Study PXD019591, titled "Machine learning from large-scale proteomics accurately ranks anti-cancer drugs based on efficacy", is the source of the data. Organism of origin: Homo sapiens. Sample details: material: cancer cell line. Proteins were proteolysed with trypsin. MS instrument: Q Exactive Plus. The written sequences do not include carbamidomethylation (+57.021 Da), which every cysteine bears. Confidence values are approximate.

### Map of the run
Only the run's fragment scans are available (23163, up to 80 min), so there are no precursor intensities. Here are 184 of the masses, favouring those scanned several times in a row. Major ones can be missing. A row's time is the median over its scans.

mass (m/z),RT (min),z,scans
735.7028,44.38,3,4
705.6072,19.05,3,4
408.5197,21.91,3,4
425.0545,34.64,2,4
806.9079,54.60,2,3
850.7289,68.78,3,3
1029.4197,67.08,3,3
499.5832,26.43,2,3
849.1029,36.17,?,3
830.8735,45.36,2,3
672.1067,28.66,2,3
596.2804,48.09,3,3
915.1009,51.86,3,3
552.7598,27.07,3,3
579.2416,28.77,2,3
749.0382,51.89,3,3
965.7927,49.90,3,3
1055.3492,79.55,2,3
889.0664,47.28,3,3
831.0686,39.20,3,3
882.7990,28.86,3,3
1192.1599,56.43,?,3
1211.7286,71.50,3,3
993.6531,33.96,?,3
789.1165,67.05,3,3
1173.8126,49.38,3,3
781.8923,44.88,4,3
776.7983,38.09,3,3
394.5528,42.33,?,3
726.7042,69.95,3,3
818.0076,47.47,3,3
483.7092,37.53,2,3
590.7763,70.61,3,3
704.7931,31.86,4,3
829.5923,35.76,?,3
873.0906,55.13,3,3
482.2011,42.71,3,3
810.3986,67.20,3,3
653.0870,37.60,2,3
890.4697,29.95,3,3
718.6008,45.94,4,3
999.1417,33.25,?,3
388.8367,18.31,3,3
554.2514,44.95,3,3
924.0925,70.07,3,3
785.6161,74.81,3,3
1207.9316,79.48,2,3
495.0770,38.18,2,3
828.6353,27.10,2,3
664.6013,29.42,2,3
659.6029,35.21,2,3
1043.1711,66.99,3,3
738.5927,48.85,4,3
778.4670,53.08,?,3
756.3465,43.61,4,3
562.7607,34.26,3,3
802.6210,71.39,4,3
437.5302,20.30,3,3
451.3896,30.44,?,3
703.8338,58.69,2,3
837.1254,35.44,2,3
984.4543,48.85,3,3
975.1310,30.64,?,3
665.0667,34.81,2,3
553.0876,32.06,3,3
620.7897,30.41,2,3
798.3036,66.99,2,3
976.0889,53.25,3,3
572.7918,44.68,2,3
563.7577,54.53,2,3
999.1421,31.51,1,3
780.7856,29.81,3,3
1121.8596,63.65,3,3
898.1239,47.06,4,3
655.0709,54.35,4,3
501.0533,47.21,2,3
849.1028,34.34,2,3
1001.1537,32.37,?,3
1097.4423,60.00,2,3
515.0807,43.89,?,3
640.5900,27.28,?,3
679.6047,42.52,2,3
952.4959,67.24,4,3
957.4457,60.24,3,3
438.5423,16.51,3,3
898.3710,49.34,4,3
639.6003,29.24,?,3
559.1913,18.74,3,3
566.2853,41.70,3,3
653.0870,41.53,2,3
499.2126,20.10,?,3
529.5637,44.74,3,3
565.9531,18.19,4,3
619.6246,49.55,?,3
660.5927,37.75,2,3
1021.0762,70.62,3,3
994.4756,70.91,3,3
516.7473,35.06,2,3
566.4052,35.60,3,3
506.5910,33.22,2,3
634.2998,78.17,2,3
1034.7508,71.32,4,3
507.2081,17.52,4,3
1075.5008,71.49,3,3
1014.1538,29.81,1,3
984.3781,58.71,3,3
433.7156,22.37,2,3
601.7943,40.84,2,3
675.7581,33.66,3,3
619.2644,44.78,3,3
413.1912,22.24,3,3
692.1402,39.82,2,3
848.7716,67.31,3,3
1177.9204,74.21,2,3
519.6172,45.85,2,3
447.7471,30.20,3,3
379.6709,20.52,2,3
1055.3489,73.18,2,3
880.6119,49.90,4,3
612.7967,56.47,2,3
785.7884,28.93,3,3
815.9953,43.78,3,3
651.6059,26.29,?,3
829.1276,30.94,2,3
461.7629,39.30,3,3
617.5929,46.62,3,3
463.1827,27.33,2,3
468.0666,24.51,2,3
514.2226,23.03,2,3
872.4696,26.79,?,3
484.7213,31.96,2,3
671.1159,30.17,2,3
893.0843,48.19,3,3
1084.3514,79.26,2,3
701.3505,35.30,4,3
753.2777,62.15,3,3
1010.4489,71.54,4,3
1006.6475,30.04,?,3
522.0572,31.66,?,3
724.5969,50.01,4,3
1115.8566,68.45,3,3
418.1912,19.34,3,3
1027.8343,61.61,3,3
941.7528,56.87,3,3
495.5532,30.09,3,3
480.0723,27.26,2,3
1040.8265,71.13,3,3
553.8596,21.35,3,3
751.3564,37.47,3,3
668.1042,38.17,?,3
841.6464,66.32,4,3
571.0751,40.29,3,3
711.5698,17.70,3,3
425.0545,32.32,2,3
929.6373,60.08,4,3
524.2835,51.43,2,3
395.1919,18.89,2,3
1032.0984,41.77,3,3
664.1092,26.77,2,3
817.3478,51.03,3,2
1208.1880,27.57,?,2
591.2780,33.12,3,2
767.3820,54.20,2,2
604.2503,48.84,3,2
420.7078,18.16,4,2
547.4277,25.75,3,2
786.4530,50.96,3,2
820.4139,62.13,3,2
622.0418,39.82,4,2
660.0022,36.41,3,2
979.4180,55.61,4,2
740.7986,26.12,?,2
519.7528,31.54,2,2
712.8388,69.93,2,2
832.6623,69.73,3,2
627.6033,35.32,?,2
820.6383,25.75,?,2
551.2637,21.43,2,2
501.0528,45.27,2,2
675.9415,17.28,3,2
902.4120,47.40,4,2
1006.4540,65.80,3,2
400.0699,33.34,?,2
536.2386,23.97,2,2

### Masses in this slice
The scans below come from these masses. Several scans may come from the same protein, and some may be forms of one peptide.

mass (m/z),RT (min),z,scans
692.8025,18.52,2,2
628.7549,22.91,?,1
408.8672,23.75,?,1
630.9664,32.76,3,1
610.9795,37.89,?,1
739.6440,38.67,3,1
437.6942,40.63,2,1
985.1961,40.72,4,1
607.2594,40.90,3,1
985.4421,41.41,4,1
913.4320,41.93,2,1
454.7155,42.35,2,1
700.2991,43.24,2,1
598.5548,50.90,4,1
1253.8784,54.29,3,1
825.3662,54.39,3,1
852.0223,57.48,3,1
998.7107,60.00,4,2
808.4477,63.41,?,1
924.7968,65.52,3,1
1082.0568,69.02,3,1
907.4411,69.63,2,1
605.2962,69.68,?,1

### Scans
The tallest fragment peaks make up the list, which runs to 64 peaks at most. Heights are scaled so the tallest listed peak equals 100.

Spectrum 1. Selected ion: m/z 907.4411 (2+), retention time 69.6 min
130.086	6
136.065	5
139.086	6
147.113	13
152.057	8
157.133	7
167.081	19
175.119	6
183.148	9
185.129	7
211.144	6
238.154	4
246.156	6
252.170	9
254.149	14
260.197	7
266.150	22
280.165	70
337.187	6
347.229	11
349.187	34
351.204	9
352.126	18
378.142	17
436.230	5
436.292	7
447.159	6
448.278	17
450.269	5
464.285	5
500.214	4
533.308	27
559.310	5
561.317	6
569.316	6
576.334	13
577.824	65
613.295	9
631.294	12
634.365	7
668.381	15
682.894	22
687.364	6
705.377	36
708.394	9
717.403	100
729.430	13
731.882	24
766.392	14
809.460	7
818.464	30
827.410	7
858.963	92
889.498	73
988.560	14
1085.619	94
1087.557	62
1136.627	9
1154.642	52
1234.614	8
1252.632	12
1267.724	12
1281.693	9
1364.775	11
First choice: ALS[Phospho]PLS[Phospho]PVAIEQTSLK 99%
Peak labels: 1085.619 y10 | 889.498 y8 | 577.824 y11-H3PO4++ | 1154.642 y11-H3PO4 | 705.377 y6 | 818.464 y7 | 731.882 y13++ | 682.894 y13-H3PO4++ | 352.126 b3 | 448.278 y4 | 378.142 int LS[Phospho]P | 254.149 b3-H3PO4 | 988.560 y9 | 766.392 y14-H3PO4++ | 576.334 y5 | 147.113 y1 | 1267.724 y12-H3PO4 | 347.229 y3 | 1364.775 y13-H3PO4 | 351.204 b4-H3PO4 | 183.148 int PL-CO | 1234.614 y11-H2O | 185.129 b2 | 157.133 a2 | 260.197 y2 | 827.410 b8-H3PO4 | 634.365 y12-H3PO4++ | 687.364 y6-H2O | 211.144 int PL | 130.086 y1-NH3 | 559.310 y5-NH3 | 464.285 b5-H3PO4

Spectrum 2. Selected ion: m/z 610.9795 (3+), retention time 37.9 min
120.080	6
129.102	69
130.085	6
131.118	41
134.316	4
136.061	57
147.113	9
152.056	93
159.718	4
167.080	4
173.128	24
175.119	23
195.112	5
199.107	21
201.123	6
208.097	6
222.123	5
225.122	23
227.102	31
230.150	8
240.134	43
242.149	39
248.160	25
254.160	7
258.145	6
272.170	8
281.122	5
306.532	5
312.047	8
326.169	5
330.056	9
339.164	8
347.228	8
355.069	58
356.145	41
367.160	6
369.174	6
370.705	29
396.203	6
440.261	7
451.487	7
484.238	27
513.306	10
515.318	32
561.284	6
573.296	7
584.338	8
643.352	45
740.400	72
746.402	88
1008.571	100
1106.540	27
First choice: IQPEEKPVEVS[Phospho]PAVTK 90%
Peak labels: 1008.571 y10-H3PO4 | 746.402 y14-H3PO4++ | 129.102 y1-H2O | 356.145 int PEE | 242.149 b2 | 515.318 y5 | 484.238 int PEEK | 1106.540 y10 | 248.160 y2 | 225.122 b2-NH3 | 147.113 y1 | 230.150 y2-H2O | 584.338 y6-H3PO4 | 347.228 y3 | 201.123 y4-NH3++ | 130.085 y1-NH3 | 326.169 int PVE

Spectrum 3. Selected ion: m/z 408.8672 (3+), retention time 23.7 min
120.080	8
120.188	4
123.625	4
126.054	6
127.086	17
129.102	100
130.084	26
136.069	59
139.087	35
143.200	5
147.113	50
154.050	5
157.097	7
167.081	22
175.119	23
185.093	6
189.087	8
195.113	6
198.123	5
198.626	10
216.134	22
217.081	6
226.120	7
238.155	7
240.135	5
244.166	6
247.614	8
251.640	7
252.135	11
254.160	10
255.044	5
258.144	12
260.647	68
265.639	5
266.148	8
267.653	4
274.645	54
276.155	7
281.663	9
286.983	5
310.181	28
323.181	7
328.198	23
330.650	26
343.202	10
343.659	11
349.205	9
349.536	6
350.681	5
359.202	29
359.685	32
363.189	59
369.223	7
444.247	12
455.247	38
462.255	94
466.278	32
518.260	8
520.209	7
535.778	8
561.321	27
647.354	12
First choice: SKPSS[Phospho]PVVSEK 80%; SKPS[Phospho]SPVVSEK 20%
The fragments leave the site open.
Peak labels (top candidate): 129.102 y1-H2O | 462.255 y4 | 363.189 y3 | 147.113 y1 | 561.321 y5 | 130.084 y1-NH3 | 216.134 b2 | 444.247 y4-H2O | 258.144 y2-H2O | 157.097 b3++ | 276.155 y2 | 198.123 b2-H2O

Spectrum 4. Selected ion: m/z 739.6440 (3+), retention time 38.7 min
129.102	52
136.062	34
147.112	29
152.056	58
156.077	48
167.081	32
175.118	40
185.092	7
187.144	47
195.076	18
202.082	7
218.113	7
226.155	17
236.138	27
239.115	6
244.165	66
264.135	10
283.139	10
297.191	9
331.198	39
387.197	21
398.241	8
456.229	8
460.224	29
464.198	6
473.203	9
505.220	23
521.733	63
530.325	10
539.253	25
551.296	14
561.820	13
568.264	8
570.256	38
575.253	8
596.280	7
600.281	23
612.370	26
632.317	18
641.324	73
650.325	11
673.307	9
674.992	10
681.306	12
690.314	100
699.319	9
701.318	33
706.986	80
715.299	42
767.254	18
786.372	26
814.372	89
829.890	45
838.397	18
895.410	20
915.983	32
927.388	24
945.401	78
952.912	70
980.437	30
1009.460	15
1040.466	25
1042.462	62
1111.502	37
First choice: [Acetyl]-ASEDNRVPS[Phospho]PPPTGDDGGGGGR 90%
Peak labels: 814.372 b7 | 706.986 p-H3PO4+++ | 945.401 y11 | 521.733 y12++ | 1042.462 y12 | 715.299 b6 | 175.118 y1 | 570.256 y13++ | 980.437 b9-H3PO4 | 460.224 y6 | 786.372 a7 | 539.253 b10-H3PO4++ | 927.388 y11-H2O | 895.410 y19-H3PO4++ | 473.203 y11++ | 575.253 y7 | 464.198 y11-H2O++

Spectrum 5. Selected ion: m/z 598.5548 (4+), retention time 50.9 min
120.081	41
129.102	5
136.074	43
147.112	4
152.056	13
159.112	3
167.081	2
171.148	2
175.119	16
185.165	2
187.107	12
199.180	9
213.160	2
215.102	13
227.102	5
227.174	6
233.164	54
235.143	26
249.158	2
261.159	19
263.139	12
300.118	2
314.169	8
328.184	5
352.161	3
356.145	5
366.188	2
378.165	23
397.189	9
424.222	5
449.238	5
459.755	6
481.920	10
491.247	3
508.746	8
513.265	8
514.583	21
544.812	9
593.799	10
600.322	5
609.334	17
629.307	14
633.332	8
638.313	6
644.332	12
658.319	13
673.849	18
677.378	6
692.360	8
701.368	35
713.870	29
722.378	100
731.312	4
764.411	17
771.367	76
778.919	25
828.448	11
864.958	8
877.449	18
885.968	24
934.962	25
First choice: FIYVDVLPEEAVGHARPS[Phospho]RR 99%
Peak labels: 722.378 y13-H3PO4++ | 771.367 y13++ | 233.164 a2 | 136.074 immonium Y | 120.081 immonium F | 235.143 int YV-CO | 778.919 y14-H3PO4++ | 934.962 y16++ | 885.968 y16-H3PO4++ | 378.165 int YVD | 514.583 y13+++ | 261.159 b2 | 673.849 y12-H3PO4++ | 877.449 y15++ | 609.334 y11-H3PO4++ | 175.119 y1 | 658.319 y11++ | 215.102 int VD | 187.107 int VD-CO | 263.139 int YV | 828.448 y15-H3PO4++ | 593.799 y10++ | 544.812 y10-H3PO4++ | 314.169 int VDV | 508.746 y8++ | 459.755 y8-H3PO4++ | 638.313 b5 | 227.102 int PE | 424.222 b3 | 328.184 int DVL | 356.145 int PEE | 491.247 int IYVD | 185.165 int VL-CO | 213.160 int VL

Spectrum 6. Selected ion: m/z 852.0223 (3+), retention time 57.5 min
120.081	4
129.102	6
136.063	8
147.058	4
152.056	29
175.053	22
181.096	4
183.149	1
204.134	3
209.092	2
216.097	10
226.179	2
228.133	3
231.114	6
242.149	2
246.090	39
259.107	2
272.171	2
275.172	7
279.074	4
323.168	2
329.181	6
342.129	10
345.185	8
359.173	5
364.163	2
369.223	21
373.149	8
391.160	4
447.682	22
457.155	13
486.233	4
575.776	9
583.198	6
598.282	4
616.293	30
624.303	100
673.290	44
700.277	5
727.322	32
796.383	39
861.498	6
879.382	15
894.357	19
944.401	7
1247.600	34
First choice: EFNLDDNIPEDDSGVPT[Phospho]PEDAGK 60%
Peak labels: 796.383 y8-H3PO4 | 616.293 y6 | 447.682 y8++ | 894.357 y8 | 457.155 int PEDD | 342.129 int PED | 373.149 b3-H2O | 275.172 y3 | 944.401 b8-NH3 | 129.102 y1-H2O | 486.233 b4-H2O | 120.081 immonium F | 598.282 y6-H2O | 391.160 b3 | 204.134 y2 | 259.107 b2-H2O

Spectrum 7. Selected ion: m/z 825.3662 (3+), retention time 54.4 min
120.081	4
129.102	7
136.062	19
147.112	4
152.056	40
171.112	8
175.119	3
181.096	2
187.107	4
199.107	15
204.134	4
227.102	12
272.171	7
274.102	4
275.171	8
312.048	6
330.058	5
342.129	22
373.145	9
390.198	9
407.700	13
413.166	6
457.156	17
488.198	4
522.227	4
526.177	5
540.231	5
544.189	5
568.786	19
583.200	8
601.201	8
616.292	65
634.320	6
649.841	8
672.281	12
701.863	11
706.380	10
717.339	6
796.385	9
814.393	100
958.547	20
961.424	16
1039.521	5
First choice: EFNLDDNIPEDDSGVPTPEDAGK 90%
Peak labels: 814.393 y8 | 616.292 y6 | 342.129 int PED | 457.156 int PEDD | 961.424 b8 | 199.107 int PT | 407.700 y8++ | 227.102 int PE | 796.385 y8-H2O | 390.198 y4 | 275.171 y3 | 171.112 int PT-CO | 129.102 y1-H2O | 717.339 y7 | 413.166 int PEDA | 540.231 int PTPED | 544.189 int PEDDS | 204.134 y2 | 187.107 y2-NH3 | 120.081 immonium F | 147.112 y1 | 181.096 int PT-H2O

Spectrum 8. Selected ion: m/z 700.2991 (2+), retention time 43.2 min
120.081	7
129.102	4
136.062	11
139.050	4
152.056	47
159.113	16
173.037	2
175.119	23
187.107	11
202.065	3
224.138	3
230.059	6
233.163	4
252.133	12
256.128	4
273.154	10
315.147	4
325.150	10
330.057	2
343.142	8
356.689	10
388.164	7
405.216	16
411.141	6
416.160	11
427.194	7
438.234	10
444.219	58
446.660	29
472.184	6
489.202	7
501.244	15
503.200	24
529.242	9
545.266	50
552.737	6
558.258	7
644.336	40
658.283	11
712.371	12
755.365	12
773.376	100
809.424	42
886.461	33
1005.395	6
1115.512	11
First choice: SVS[Phospho]CIEVTPGDR 99%
Peak labels: 773.376 y7 | 444.219 y4 | 545.266 y5 | 644.336 y6 | 886.461 y8 | 175.119 y1 | 159.113 a2 | 755.365 y7-H2O | 416.160 b4-H3PO4 | 187.107 b2 | 1115.512 y10-H3PO4 | 658.283 b6-H3PO4 | 529.242 b5-H3PO4 | 558.258 y10-H3PO4++ | 427.194 y4-NH3 | 256.128 b3-H3PO4

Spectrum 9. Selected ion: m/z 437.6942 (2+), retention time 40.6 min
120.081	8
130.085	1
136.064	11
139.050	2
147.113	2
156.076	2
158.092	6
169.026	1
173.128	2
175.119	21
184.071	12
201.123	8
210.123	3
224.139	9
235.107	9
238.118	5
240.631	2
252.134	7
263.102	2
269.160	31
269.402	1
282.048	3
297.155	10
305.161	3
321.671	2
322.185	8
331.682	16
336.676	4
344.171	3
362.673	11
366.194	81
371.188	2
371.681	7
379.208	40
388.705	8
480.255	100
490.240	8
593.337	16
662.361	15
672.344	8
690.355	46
First choice: NS[Phospho]LTGFR 99%
Peak labels: 480.255 y4 | 379.208 y3 | 175.119 y1 | 331.682 y6-H3PO4++ | 593.337 y5 | 662.361 y6-H3PO4 | 184.071 b2-H3PO4 | 297.155 b3-H3PO4 | 120.081 immonium F | 322.185 y2 | 388.705 p-H3PO4++ | 158.092 y1-NH3 | 305.161 y2-NH3 | 282.048 b2 | 240.631 y4++

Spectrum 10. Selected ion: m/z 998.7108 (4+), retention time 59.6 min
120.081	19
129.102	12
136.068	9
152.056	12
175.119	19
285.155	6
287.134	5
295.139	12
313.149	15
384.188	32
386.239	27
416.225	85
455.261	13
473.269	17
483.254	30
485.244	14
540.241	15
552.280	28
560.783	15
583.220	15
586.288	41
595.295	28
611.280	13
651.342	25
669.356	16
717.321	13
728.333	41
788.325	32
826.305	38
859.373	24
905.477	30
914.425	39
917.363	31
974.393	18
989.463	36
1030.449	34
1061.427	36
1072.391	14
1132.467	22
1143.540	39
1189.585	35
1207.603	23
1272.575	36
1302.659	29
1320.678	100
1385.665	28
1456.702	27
First choice: KSAVSPSTFNTSIPTNAVSVVSSVDSAQASDMGGES[Phospho]PGSR 90%
Peak labels: 1320.678 b13 | 416.225 y4 | 728.333 y8-H3PO4 | 826.305 y8 | 1061.427 y11-H3PO4 | 1189.585 b12-H2O | 384.188 int PTNA | 905.477 b9 | 483.254 int PTNAV | 1302.659 b13-H2O | 552.280 b11-NH3++ | 595.295 b12-H2O++ | 386.239 b4 | 859.373 y9-H3PO4 | 1207.603 b12 | 1132.467 y12-H3PO4 | 120.081 immonium F | 175.119 y1 | 974.393 y10-H3PO4 | 473.269 b5 | 583.220 y5 | 560.783 b11++ | 313.149 int PTN | 485.244 y5-H3PO4 | 1072.391 y10 | 455.261 b5-H2O | 295.139 int PTN-H2O | 285.155 int NAV | 287.134 int TNA

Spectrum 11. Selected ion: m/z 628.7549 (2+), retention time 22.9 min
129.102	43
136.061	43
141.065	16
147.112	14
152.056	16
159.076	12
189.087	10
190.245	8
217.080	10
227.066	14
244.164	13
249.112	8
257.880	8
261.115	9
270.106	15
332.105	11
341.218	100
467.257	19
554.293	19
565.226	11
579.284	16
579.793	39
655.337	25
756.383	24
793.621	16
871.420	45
First choice: ASEDTTSGS[Phospho]PPK 90%; ASEDTTS[Phospho]GSPPK 5%
The fragments leave the site open.
Peak labels (top candidate): 341.218 y3 | 871.420 y9-H3PO4 | 129.102 y1-H2O | 655.337 y7-H3PO4 | 756.383 y8-H3PO4 | 467.257 y5-H3PO4 | 554.293 y6-H3PO4 | 141.065 b2-H2O | 270.106 b3-H2O | 147.112 y1 | 244.164 y2 | 159.076 b2 | 217.080 int SE | 189.087 int TS

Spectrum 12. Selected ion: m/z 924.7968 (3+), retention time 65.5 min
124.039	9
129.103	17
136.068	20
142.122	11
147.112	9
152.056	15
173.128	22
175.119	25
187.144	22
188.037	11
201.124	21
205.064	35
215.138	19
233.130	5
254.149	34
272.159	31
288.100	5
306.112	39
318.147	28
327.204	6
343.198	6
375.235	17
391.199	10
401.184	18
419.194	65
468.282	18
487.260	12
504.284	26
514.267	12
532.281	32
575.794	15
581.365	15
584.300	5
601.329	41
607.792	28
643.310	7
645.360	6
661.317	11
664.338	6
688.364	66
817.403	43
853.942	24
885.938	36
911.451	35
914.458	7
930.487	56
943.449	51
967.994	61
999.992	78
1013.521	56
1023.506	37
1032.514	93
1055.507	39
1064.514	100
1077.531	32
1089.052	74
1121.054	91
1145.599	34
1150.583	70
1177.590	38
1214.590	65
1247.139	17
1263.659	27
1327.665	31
First choice: ITGM[Oxidation]LLEIDNSELLHM[Oxidation]LESPESLR 99%
Peak labels: 1064.514 y18++ | 1032.514 y18-CH4SO++ | 1121.054 y19++ | 999.992 y17++ | 1089.052 y19-CH4SO++ | 1150.583 y10-CH4SO | 688.364 y6 | 1214.590 y10 | 419.194 b4 | 967.994 y17-CH4SO++ | 1013.521 y9-CH4SO | 930.487 y8 | 943.449 y16++ | 817.403 y7 | 601.329 y5 | 306.112 int TGM[Oxidation] | 1055.507 y18-H2O++ | 1177.590 y20++ | 885.938 y15++ | 911.451 y16-CH4SO++ | 205.064 int GM[Oxidation] | 1145.599 y20-CH4SO++ | 254.149 b3-H2O | 1077.531 y9 | 532.281 b5 | 1327.665 y11 | 272.159 b3 | 607.792 y10++ | 318.147 int GM[Oxidation]L | 1263.659 y11-CH4SO | 504.284 y4 | 175.119 y1 | 853.942 y15-CH4SO++ | 187.144 a2 | 173.128 int SL-CO | 201.124 int SL | 215.138 b2 | 401.184 b4-H2O | 468.282 b5-CH4SO | 375.235 y3 | 575.794 y10-CH4SO++ | 581.365 b6-CH4SO | 514.267 b5-H2O | 391.199 a4 | 664.338 y11++ | 645.360 b6 | 288.100 int TGM[Oxidation]-H2O | 584.300 y5-NH3

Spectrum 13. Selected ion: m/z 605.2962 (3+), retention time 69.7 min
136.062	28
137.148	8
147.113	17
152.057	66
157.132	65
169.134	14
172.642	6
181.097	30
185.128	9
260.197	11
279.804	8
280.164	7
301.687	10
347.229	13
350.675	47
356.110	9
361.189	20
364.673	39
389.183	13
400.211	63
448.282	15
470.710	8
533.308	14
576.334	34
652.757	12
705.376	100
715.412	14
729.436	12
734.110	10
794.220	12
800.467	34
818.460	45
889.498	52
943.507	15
Same neutral mass as scan 1, at another charge and at about the same time. Recurring here: scan 1's b2, y1, y2, y3, y5, y6, y7 and y8.
First choice: ALS[Phospho]PLS[Phospho]PVAIEQTSLK 99%
Peak labels: 705.376 y6 | 157.132 a2 | 889.498 y8 | 818.460 y7 | 576.334 y5 | 147.113 y1 | 347.229 y3 | 260.197 y2 | 185.128 b2

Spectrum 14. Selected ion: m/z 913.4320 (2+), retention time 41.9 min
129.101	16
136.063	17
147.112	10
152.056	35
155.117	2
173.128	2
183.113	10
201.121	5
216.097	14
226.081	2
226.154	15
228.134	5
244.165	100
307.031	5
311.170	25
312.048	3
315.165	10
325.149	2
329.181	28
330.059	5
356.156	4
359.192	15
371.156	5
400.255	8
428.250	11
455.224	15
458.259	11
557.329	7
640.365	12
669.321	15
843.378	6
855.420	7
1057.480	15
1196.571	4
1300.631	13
First choice: LSQVSDSVSGQT[Phospho]VVDPK 50%; LSQVSDSVS[Phospho]GQTVVDPK 30%; LSQVSDS[Phospho]VSGQTVVDPK 20%
The fragments leave the site open.
Peak labels (top candidate): 244.165 y2 | 329.181 b3 | 311.170 b3-H2O | 129.101 y1-H2O | 226.154 y2-H2O | 359.192 y3 | 216.097 int SQ | 1300.631 y13-H3PO4 | 640.365 y6-H3PO4 | 458.259 y4 | 428.250 b4 | 183.113 b2-H2O | 147.112 y1 | 315.165 int SQV | 400.255 a4 | 557.329 y5 | 201.121 b2 | 228.134 int QV | 173.128 a2

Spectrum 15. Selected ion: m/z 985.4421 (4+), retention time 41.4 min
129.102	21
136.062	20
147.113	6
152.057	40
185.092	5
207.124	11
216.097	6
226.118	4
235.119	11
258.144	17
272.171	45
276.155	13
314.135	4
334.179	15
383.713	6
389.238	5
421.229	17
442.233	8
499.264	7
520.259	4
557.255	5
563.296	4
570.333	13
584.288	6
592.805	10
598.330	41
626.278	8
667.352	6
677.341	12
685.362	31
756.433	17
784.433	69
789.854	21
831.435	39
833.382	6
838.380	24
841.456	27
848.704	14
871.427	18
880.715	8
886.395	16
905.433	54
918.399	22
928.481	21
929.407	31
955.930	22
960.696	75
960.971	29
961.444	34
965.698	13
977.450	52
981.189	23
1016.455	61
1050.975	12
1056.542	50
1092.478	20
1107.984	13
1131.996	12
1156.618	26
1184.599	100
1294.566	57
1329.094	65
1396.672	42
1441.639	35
First choice: RDINVSVGSQQPDT[Phospho]KDSPVCPHFTTN[Deamidated]GNENSSIEK 90%
Peak labels: 1184.599 b11 | 784.433 b7 | 1329.094 y24-H3PO4++ | 1016.455 y18++ | 1294.566 y12 | 905.433 b17-H3PO4++ | 977.450 y9 | 1056.542 b10 | 1396.672 b13 | 598.330 b5 | 1441.639 y13 | 685.362 b6 | 841.456 b8 | 838.380 y15++ | 981.189 p-NH3++++ | 918.399 y16++ | 928.481 b9 | 129.102 y1-H2O | 789.854 y14++ | 1092.478 y10 | 421.229 b8++ | 258.144 y2-H2O | 756.433 a7 | 334.179 b6-H2O++ | 570.333 a5 | 276.155 y2 | 1050.975 y19-H2O++ | 677.341 y6 | 207.124 int PH-CO | 235.119 int PH | 592.805 b11++ | 499.264 b4 | 833.382 b22+++ | 584.288 b11-NH3++ | 216.097 int SQ | 147.113 y1 | 667.352 b6-H2O | 383.713 b7-H2O++ | 185.092 int SP | 389.238 y3 | 520.259 b10-NH3++ | 563.296 y5 | 226.118 int QP

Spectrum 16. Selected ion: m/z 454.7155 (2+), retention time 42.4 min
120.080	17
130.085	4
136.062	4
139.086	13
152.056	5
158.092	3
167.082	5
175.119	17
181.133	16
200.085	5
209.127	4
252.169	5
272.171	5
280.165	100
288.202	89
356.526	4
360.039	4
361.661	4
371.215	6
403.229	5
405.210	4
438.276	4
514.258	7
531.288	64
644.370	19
First choice: S[Phospho]PLQDLR 99%
Peak labels: 280.165 b3-H3PO4 | 288.202 y2 | 531.288 y4 | 644.370 y5 | 175.119 y1 | 514.258 y4-NH3 | 371.215 y6++ | 167.082 b2-H3PO4 | 403.229 y3 | 158.092 y1-NH3

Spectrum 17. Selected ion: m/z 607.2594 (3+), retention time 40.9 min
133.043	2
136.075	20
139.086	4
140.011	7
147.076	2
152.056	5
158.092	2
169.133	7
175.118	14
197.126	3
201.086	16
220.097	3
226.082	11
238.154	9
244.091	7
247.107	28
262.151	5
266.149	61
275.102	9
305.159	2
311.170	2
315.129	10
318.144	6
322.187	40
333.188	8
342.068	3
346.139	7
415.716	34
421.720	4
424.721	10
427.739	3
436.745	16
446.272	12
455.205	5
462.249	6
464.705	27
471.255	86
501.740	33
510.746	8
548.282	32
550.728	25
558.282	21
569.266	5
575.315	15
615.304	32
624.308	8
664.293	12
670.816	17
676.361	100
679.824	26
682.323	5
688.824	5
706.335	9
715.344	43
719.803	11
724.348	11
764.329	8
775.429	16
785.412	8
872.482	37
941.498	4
First choice: EYAENIGDGRS[Phospho]PEFR 99%
Peak labels: 715.344 y13-H3PO4++ | 322.187 y2 | 415.716 y7-H3PO4++ | 501.740 y9-H3PO4++ | 548.282 y4 | 615.304 y11-H3PO4++ | 464.705 y7++ | 679.824 y12-H3PO4++ | 550.728 y9++ | 558.282 y10-H3PO4++ | 136.075 immonium Y | 201.086 int AE | 175.118 y1 | 664.293 y11++ | 226.082 int EN-H2O | 719.803 y12-H2O++ | 315.129 int AEN | 275.102 b2-H2O | 764.329 y13++ | 346.139 b3-H2O | 244.091 int EN | 305.159 y2-NH3 | 158.092 y1-NH3

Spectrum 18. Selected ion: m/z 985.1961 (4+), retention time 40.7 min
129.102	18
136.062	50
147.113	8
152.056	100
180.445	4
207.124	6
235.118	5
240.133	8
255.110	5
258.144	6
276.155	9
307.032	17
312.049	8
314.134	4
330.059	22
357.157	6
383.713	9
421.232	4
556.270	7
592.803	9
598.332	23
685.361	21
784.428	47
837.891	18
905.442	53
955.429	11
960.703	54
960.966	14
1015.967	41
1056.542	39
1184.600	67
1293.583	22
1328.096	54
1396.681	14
Relative to scan 15, this peptide measures about 0.98 Da lighter. Shared peaks include scan 15's b7, b8++, b10, b11, b11++, b13, y1 and y2. Moved by the same mass, divided by the ion's charge: scan 15's y12 to 1293.583, y15++ to 837.891, y18++ to 1015.967.
First choice: RDINVSVGSQQPDTKDS[Phospho]PVCPHFTTNGNENSSIEK 85%
Peak labels: 1184.600 b11 | 960.703 p-H3PO4++++ | 905.442 b17-H3PO4++ | 784.428 b7 | 1015.967 y18++ | 1056.542 b10 | 598.332 b5 | 1293.583 y12 | 685.361 b6 | 129.102 y1-H2O | 837.891 y15++ | 1396.681 b13 | 383.713 b7-H2O++ | 592.803 b11++ | 276.155 y2 | 147.113 y1 | 258.144 y2-H2O | 357.157 int PVC | 207.124 int PH-CO | 235.118 int PH | 255.110 b2-NH3 | 421.232 b8++ | 314.134 int PDT

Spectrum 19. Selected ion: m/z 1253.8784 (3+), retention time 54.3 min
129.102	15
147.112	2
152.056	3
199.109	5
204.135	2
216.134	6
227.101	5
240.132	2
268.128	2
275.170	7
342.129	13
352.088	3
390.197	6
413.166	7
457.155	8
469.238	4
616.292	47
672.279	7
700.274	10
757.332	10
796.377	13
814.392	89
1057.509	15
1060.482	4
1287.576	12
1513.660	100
Compared with scan 7, this peptide measures about 1285.54 Da heavier. Shared peaks include that scan's y1, y2, y3, y4, y6 and y8.
First choice: SKPSS[Phospho]PVVS[Phospho]EKEFNLDDNIPEDDSGVPTPEDAGK 65%; SKPS[Phospho]SPVVS[Phospho]EKEFNLDDNIPEDDSGVPTPEDAGK 15%; SKPS[Phospho]S[Phospho]PVVSEKEFNLDDNIPEDDSGVPTPEDAGK 5%
The fragments leave the site open.
Peak labels (top candidate): 1513.660 y15 | 814.392 y8 | 616.292 y6 | 129.102 y1-H2O | 1057.509 y11 | 796.377 y8-H2O | 342.129 int PED | 1287.576 y13 | 757.332 y15++ | 457.155 int PEDD | 413.166 int PEDA | 275.170 y3 | 216.134 b2 | 390.197 y4 | 227.101 int PE | 199.109 b2-NH3 | 469.238 b5-H3PO4 | 352.088 int PSS[Phospho] | 204.135 y2 | 147.112 y1

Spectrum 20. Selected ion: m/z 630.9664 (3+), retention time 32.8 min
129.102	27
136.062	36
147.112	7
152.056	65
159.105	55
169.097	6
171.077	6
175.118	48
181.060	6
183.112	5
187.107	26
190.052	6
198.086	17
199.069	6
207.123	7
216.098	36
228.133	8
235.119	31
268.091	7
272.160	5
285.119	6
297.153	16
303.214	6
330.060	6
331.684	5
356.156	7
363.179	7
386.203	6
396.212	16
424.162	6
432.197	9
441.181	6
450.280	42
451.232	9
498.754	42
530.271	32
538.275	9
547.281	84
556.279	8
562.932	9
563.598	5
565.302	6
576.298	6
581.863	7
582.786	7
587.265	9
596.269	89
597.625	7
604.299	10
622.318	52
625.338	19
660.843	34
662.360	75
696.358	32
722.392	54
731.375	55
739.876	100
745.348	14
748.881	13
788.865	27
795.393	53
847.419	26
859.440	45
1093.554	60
First choice: VSQSALNPHQS[Phospho]PDFKR 99%
Peak labels: 739.876 y13-H3PO4++ | 596.269 y9++ | 547.281 y9-H3PO4++ | 662.360 y5 | 1093.554 y9-H3PO4 | 731.375 y6-H3PO4 | 175.118 y1 | 859.440 y7-H3PO4 | 498.754 y8-H3PO4++ | 450.280 y3 | 216.098 int SQ | 660.843 y11-H3PO4++ | 696.358 y12-H3PO4++ | 235.119 int PH | 788.865 y13++ | 847.419 y15-H3PO4++ | 187.107 b2 | 198.086 int SQ-H2O | 297.153 b3-H2O | 745.348 y12++ | 604.299 y10-H3PO4++ | 587.265 y9-H2O++ | 228.133 int LN | 207.123 int PH-CO | 363.179 int PHQ | 565.302 y4 | 169.097 b2-H2O | 303.214 y2 | 386.203 int SALN | 331.684 y5++ | 272.160 int SAL

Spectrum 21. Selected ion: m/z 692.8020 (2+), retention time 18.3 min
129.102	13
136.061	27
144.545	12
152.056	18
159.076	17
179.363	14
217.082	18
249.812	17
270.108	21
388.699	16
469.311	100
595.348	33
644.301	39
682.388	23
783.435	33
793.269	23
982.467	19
First choice: ASEDTTSGS[Phospho]PPKK 95%; ASEDTTS[Phospho]GSPPKK 5%
The fragments leave the site open.
Peak labels (top candidate): 469.311 y4 | 595.348 y6-H3PO4 | 783.435 y8-H3PO4 | 682.388 y7-H3PO4 | 270.108 b3-H2O | 982.467 y9 | 217.082 int SE | 159.076 b2 | 129.102 y1-H2O

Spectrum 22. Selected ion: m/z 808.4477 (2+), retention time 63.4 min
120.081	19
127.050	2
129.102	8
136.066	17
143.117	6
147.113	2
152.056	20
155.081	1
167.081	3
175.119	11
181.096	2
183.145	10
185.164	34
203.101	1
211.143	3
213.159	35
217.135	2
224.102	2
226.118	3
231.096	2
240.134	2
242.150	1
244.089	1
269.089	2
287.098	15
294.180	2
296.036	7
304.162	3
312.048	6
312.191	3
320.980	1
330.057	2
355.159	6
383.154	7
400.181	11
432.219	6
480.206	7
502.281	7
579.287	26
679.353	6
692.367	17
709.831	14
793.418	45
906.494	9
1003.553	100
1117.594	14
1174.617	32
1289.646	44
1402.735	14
First choice: none found

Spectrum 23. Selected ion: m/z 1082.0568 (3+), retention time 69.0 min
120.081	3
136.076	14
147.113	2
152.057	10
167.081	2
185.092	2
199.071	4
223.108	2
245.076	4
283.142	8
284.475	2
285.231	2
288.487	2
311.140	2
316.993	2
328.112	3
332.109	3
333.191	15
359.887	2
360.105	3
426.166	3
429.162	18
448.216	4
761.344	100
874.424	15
First choice: YFDTNS[Phospho]EVEEES[Phospho]EEDEDYIPSEDWK 25%; YFDT[Phospho]NSEVEEES[Phospho]EEDEDYIPSEDWK 20%; YFDT[Phospho]NS[Phospho]EVEEESEEDEDYIPSEDWK 15%; YFDTNSEVEEES[Phospho]EEDEDY[Phospho]IPSEDWK 10%
The fragments leave the site open.
Peak labels (top candidate): 761.344 y6 | 429.162 int PSED | 874.424 y7 | 333.191 y2 | 136.076 immonium Y | 283.142 a2 | 448.216 y3 | 245.076 int ED | 120.081 immonium F | 332.109 int SED | 426.166 b3 | 360.105 int DED | 167.081 int PS-H2O | 311.140 b2 | 147.113 y1 | 185.092 int PS

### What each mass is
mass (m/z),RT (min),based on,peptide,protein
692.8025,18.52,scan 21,ASEDTTSGS[Phospho]PPKK (site uncertain),API5
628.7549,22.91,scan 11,ASEDTTSGS[Phospho]PPK (site uncertain),API5
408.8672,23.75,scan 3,SKPSS[Phospho]PVVSEK (site uncertain),SASH3
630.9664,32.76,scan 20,VSQSALNPHQS[Phospho]PDFKR,MAP3K20
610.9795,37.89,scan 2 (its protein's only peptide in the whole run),IQPEEKPVEVS[Phospho]PAVTK,SPART (rests on one peptide)
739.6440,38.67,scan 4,[Acetyl]-ASEDNRVPS[Phospho]PPPTGDDGGGGGR,LRBA
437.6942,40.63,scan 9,NS[Phospho]LTGFR,ZNF521 (or a close relative)
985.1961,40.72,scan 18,RDINVSVGSQQPDTKDS[Phospho]PVCPHFTTNGNENSSIEK,LRBA
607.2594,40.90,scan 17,EYAENIGDGRS[Phospho]PEFR,CTNNBL1
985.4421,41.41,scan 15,RDINVSVGSQQPDT[Phospho]KDSPVCPHFTTN[Deamidated]GNENSSIEK,LRBA
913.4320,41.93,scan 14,LSQVSDSVSGQT[Phospho]VVDPK (site uncertain),PRPF6
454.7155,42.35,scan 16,S[Phospho]PLQDLR,KNL1
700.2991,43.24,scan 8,SVS[Phospho]CIEVTPGDR,HSH2D
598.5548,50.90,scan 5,FIYVDVLPEEAVGHARPS[Phospho]RR,SASH3
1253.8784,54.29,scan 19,SKPSS[Phospho]PVVS[Phospho]EKEFNLDDNIPEDDSGVPTPEDAGK (site uncertain),SASH3
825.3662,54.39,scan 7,EFNLDDNIPEDDSGVPTPEDAGK,SASH3
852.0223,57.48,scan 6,EFNLDDNIPEDDSGVPT[Phospho]PEDAGK (uncertain),"SASH3, if the peptide is right"
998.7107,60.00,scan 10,KSAVSPSTFNTSIPTNAVSVVSSVDSAQASDMGGES[Phospho]PGSR,LRBA
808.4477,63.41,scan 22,unassigned,-
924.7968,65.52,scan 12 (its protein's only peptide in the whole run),ITGM[Oxidation]LLEIDNSELLHM[Oxidation]LESPESLR,PABPC1 (or a close relative) (rests on one peptide)
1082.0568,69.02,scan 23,YFDTNS[Phospho]EVEEES[Phospho]EEDEDYIPSEDWK (only a guess),"MIER1, if the peptide is right"
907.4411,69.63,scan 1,ALS[Phospho]PLS[Phospho]PVAIEQTSLK,ZNF521
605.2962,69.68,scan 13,ALS[Phospho]PLS[Phospho]PVAIEQTSLK,ZNF521

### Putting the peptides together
- Scans 1, 9 and 13: 2 peptides of Zinc finger protein 521 (ZNF521, Q96K83). These scans cover residues 603-618 and 1015-1021 of its 1311 residues. 1 of the peptides could also come from a close relative.
- Scans 3, 5, 7 and 19: 4 peptides of SAM and SH3 domain-containing protein 3 (SASH3, O75995). These scans cover residues 34-67 and 226-245 of its 380 residues. Scan 6 may belong here too.
- Scans 4, 10, 15 and 18: 3 peptides of Lipopolysaccharide-responsive and beige-like anchor protein (LRBA, P50851). These scans cover residues 2-23, 963-997 and 1732-1771 of its 2863 residues.
- Scans 11 and 21: 2 peptides of Apoptosis inhibitor 5 (API5, Q9BZZ5). These scans cover residues 456-468 of its 524 residues.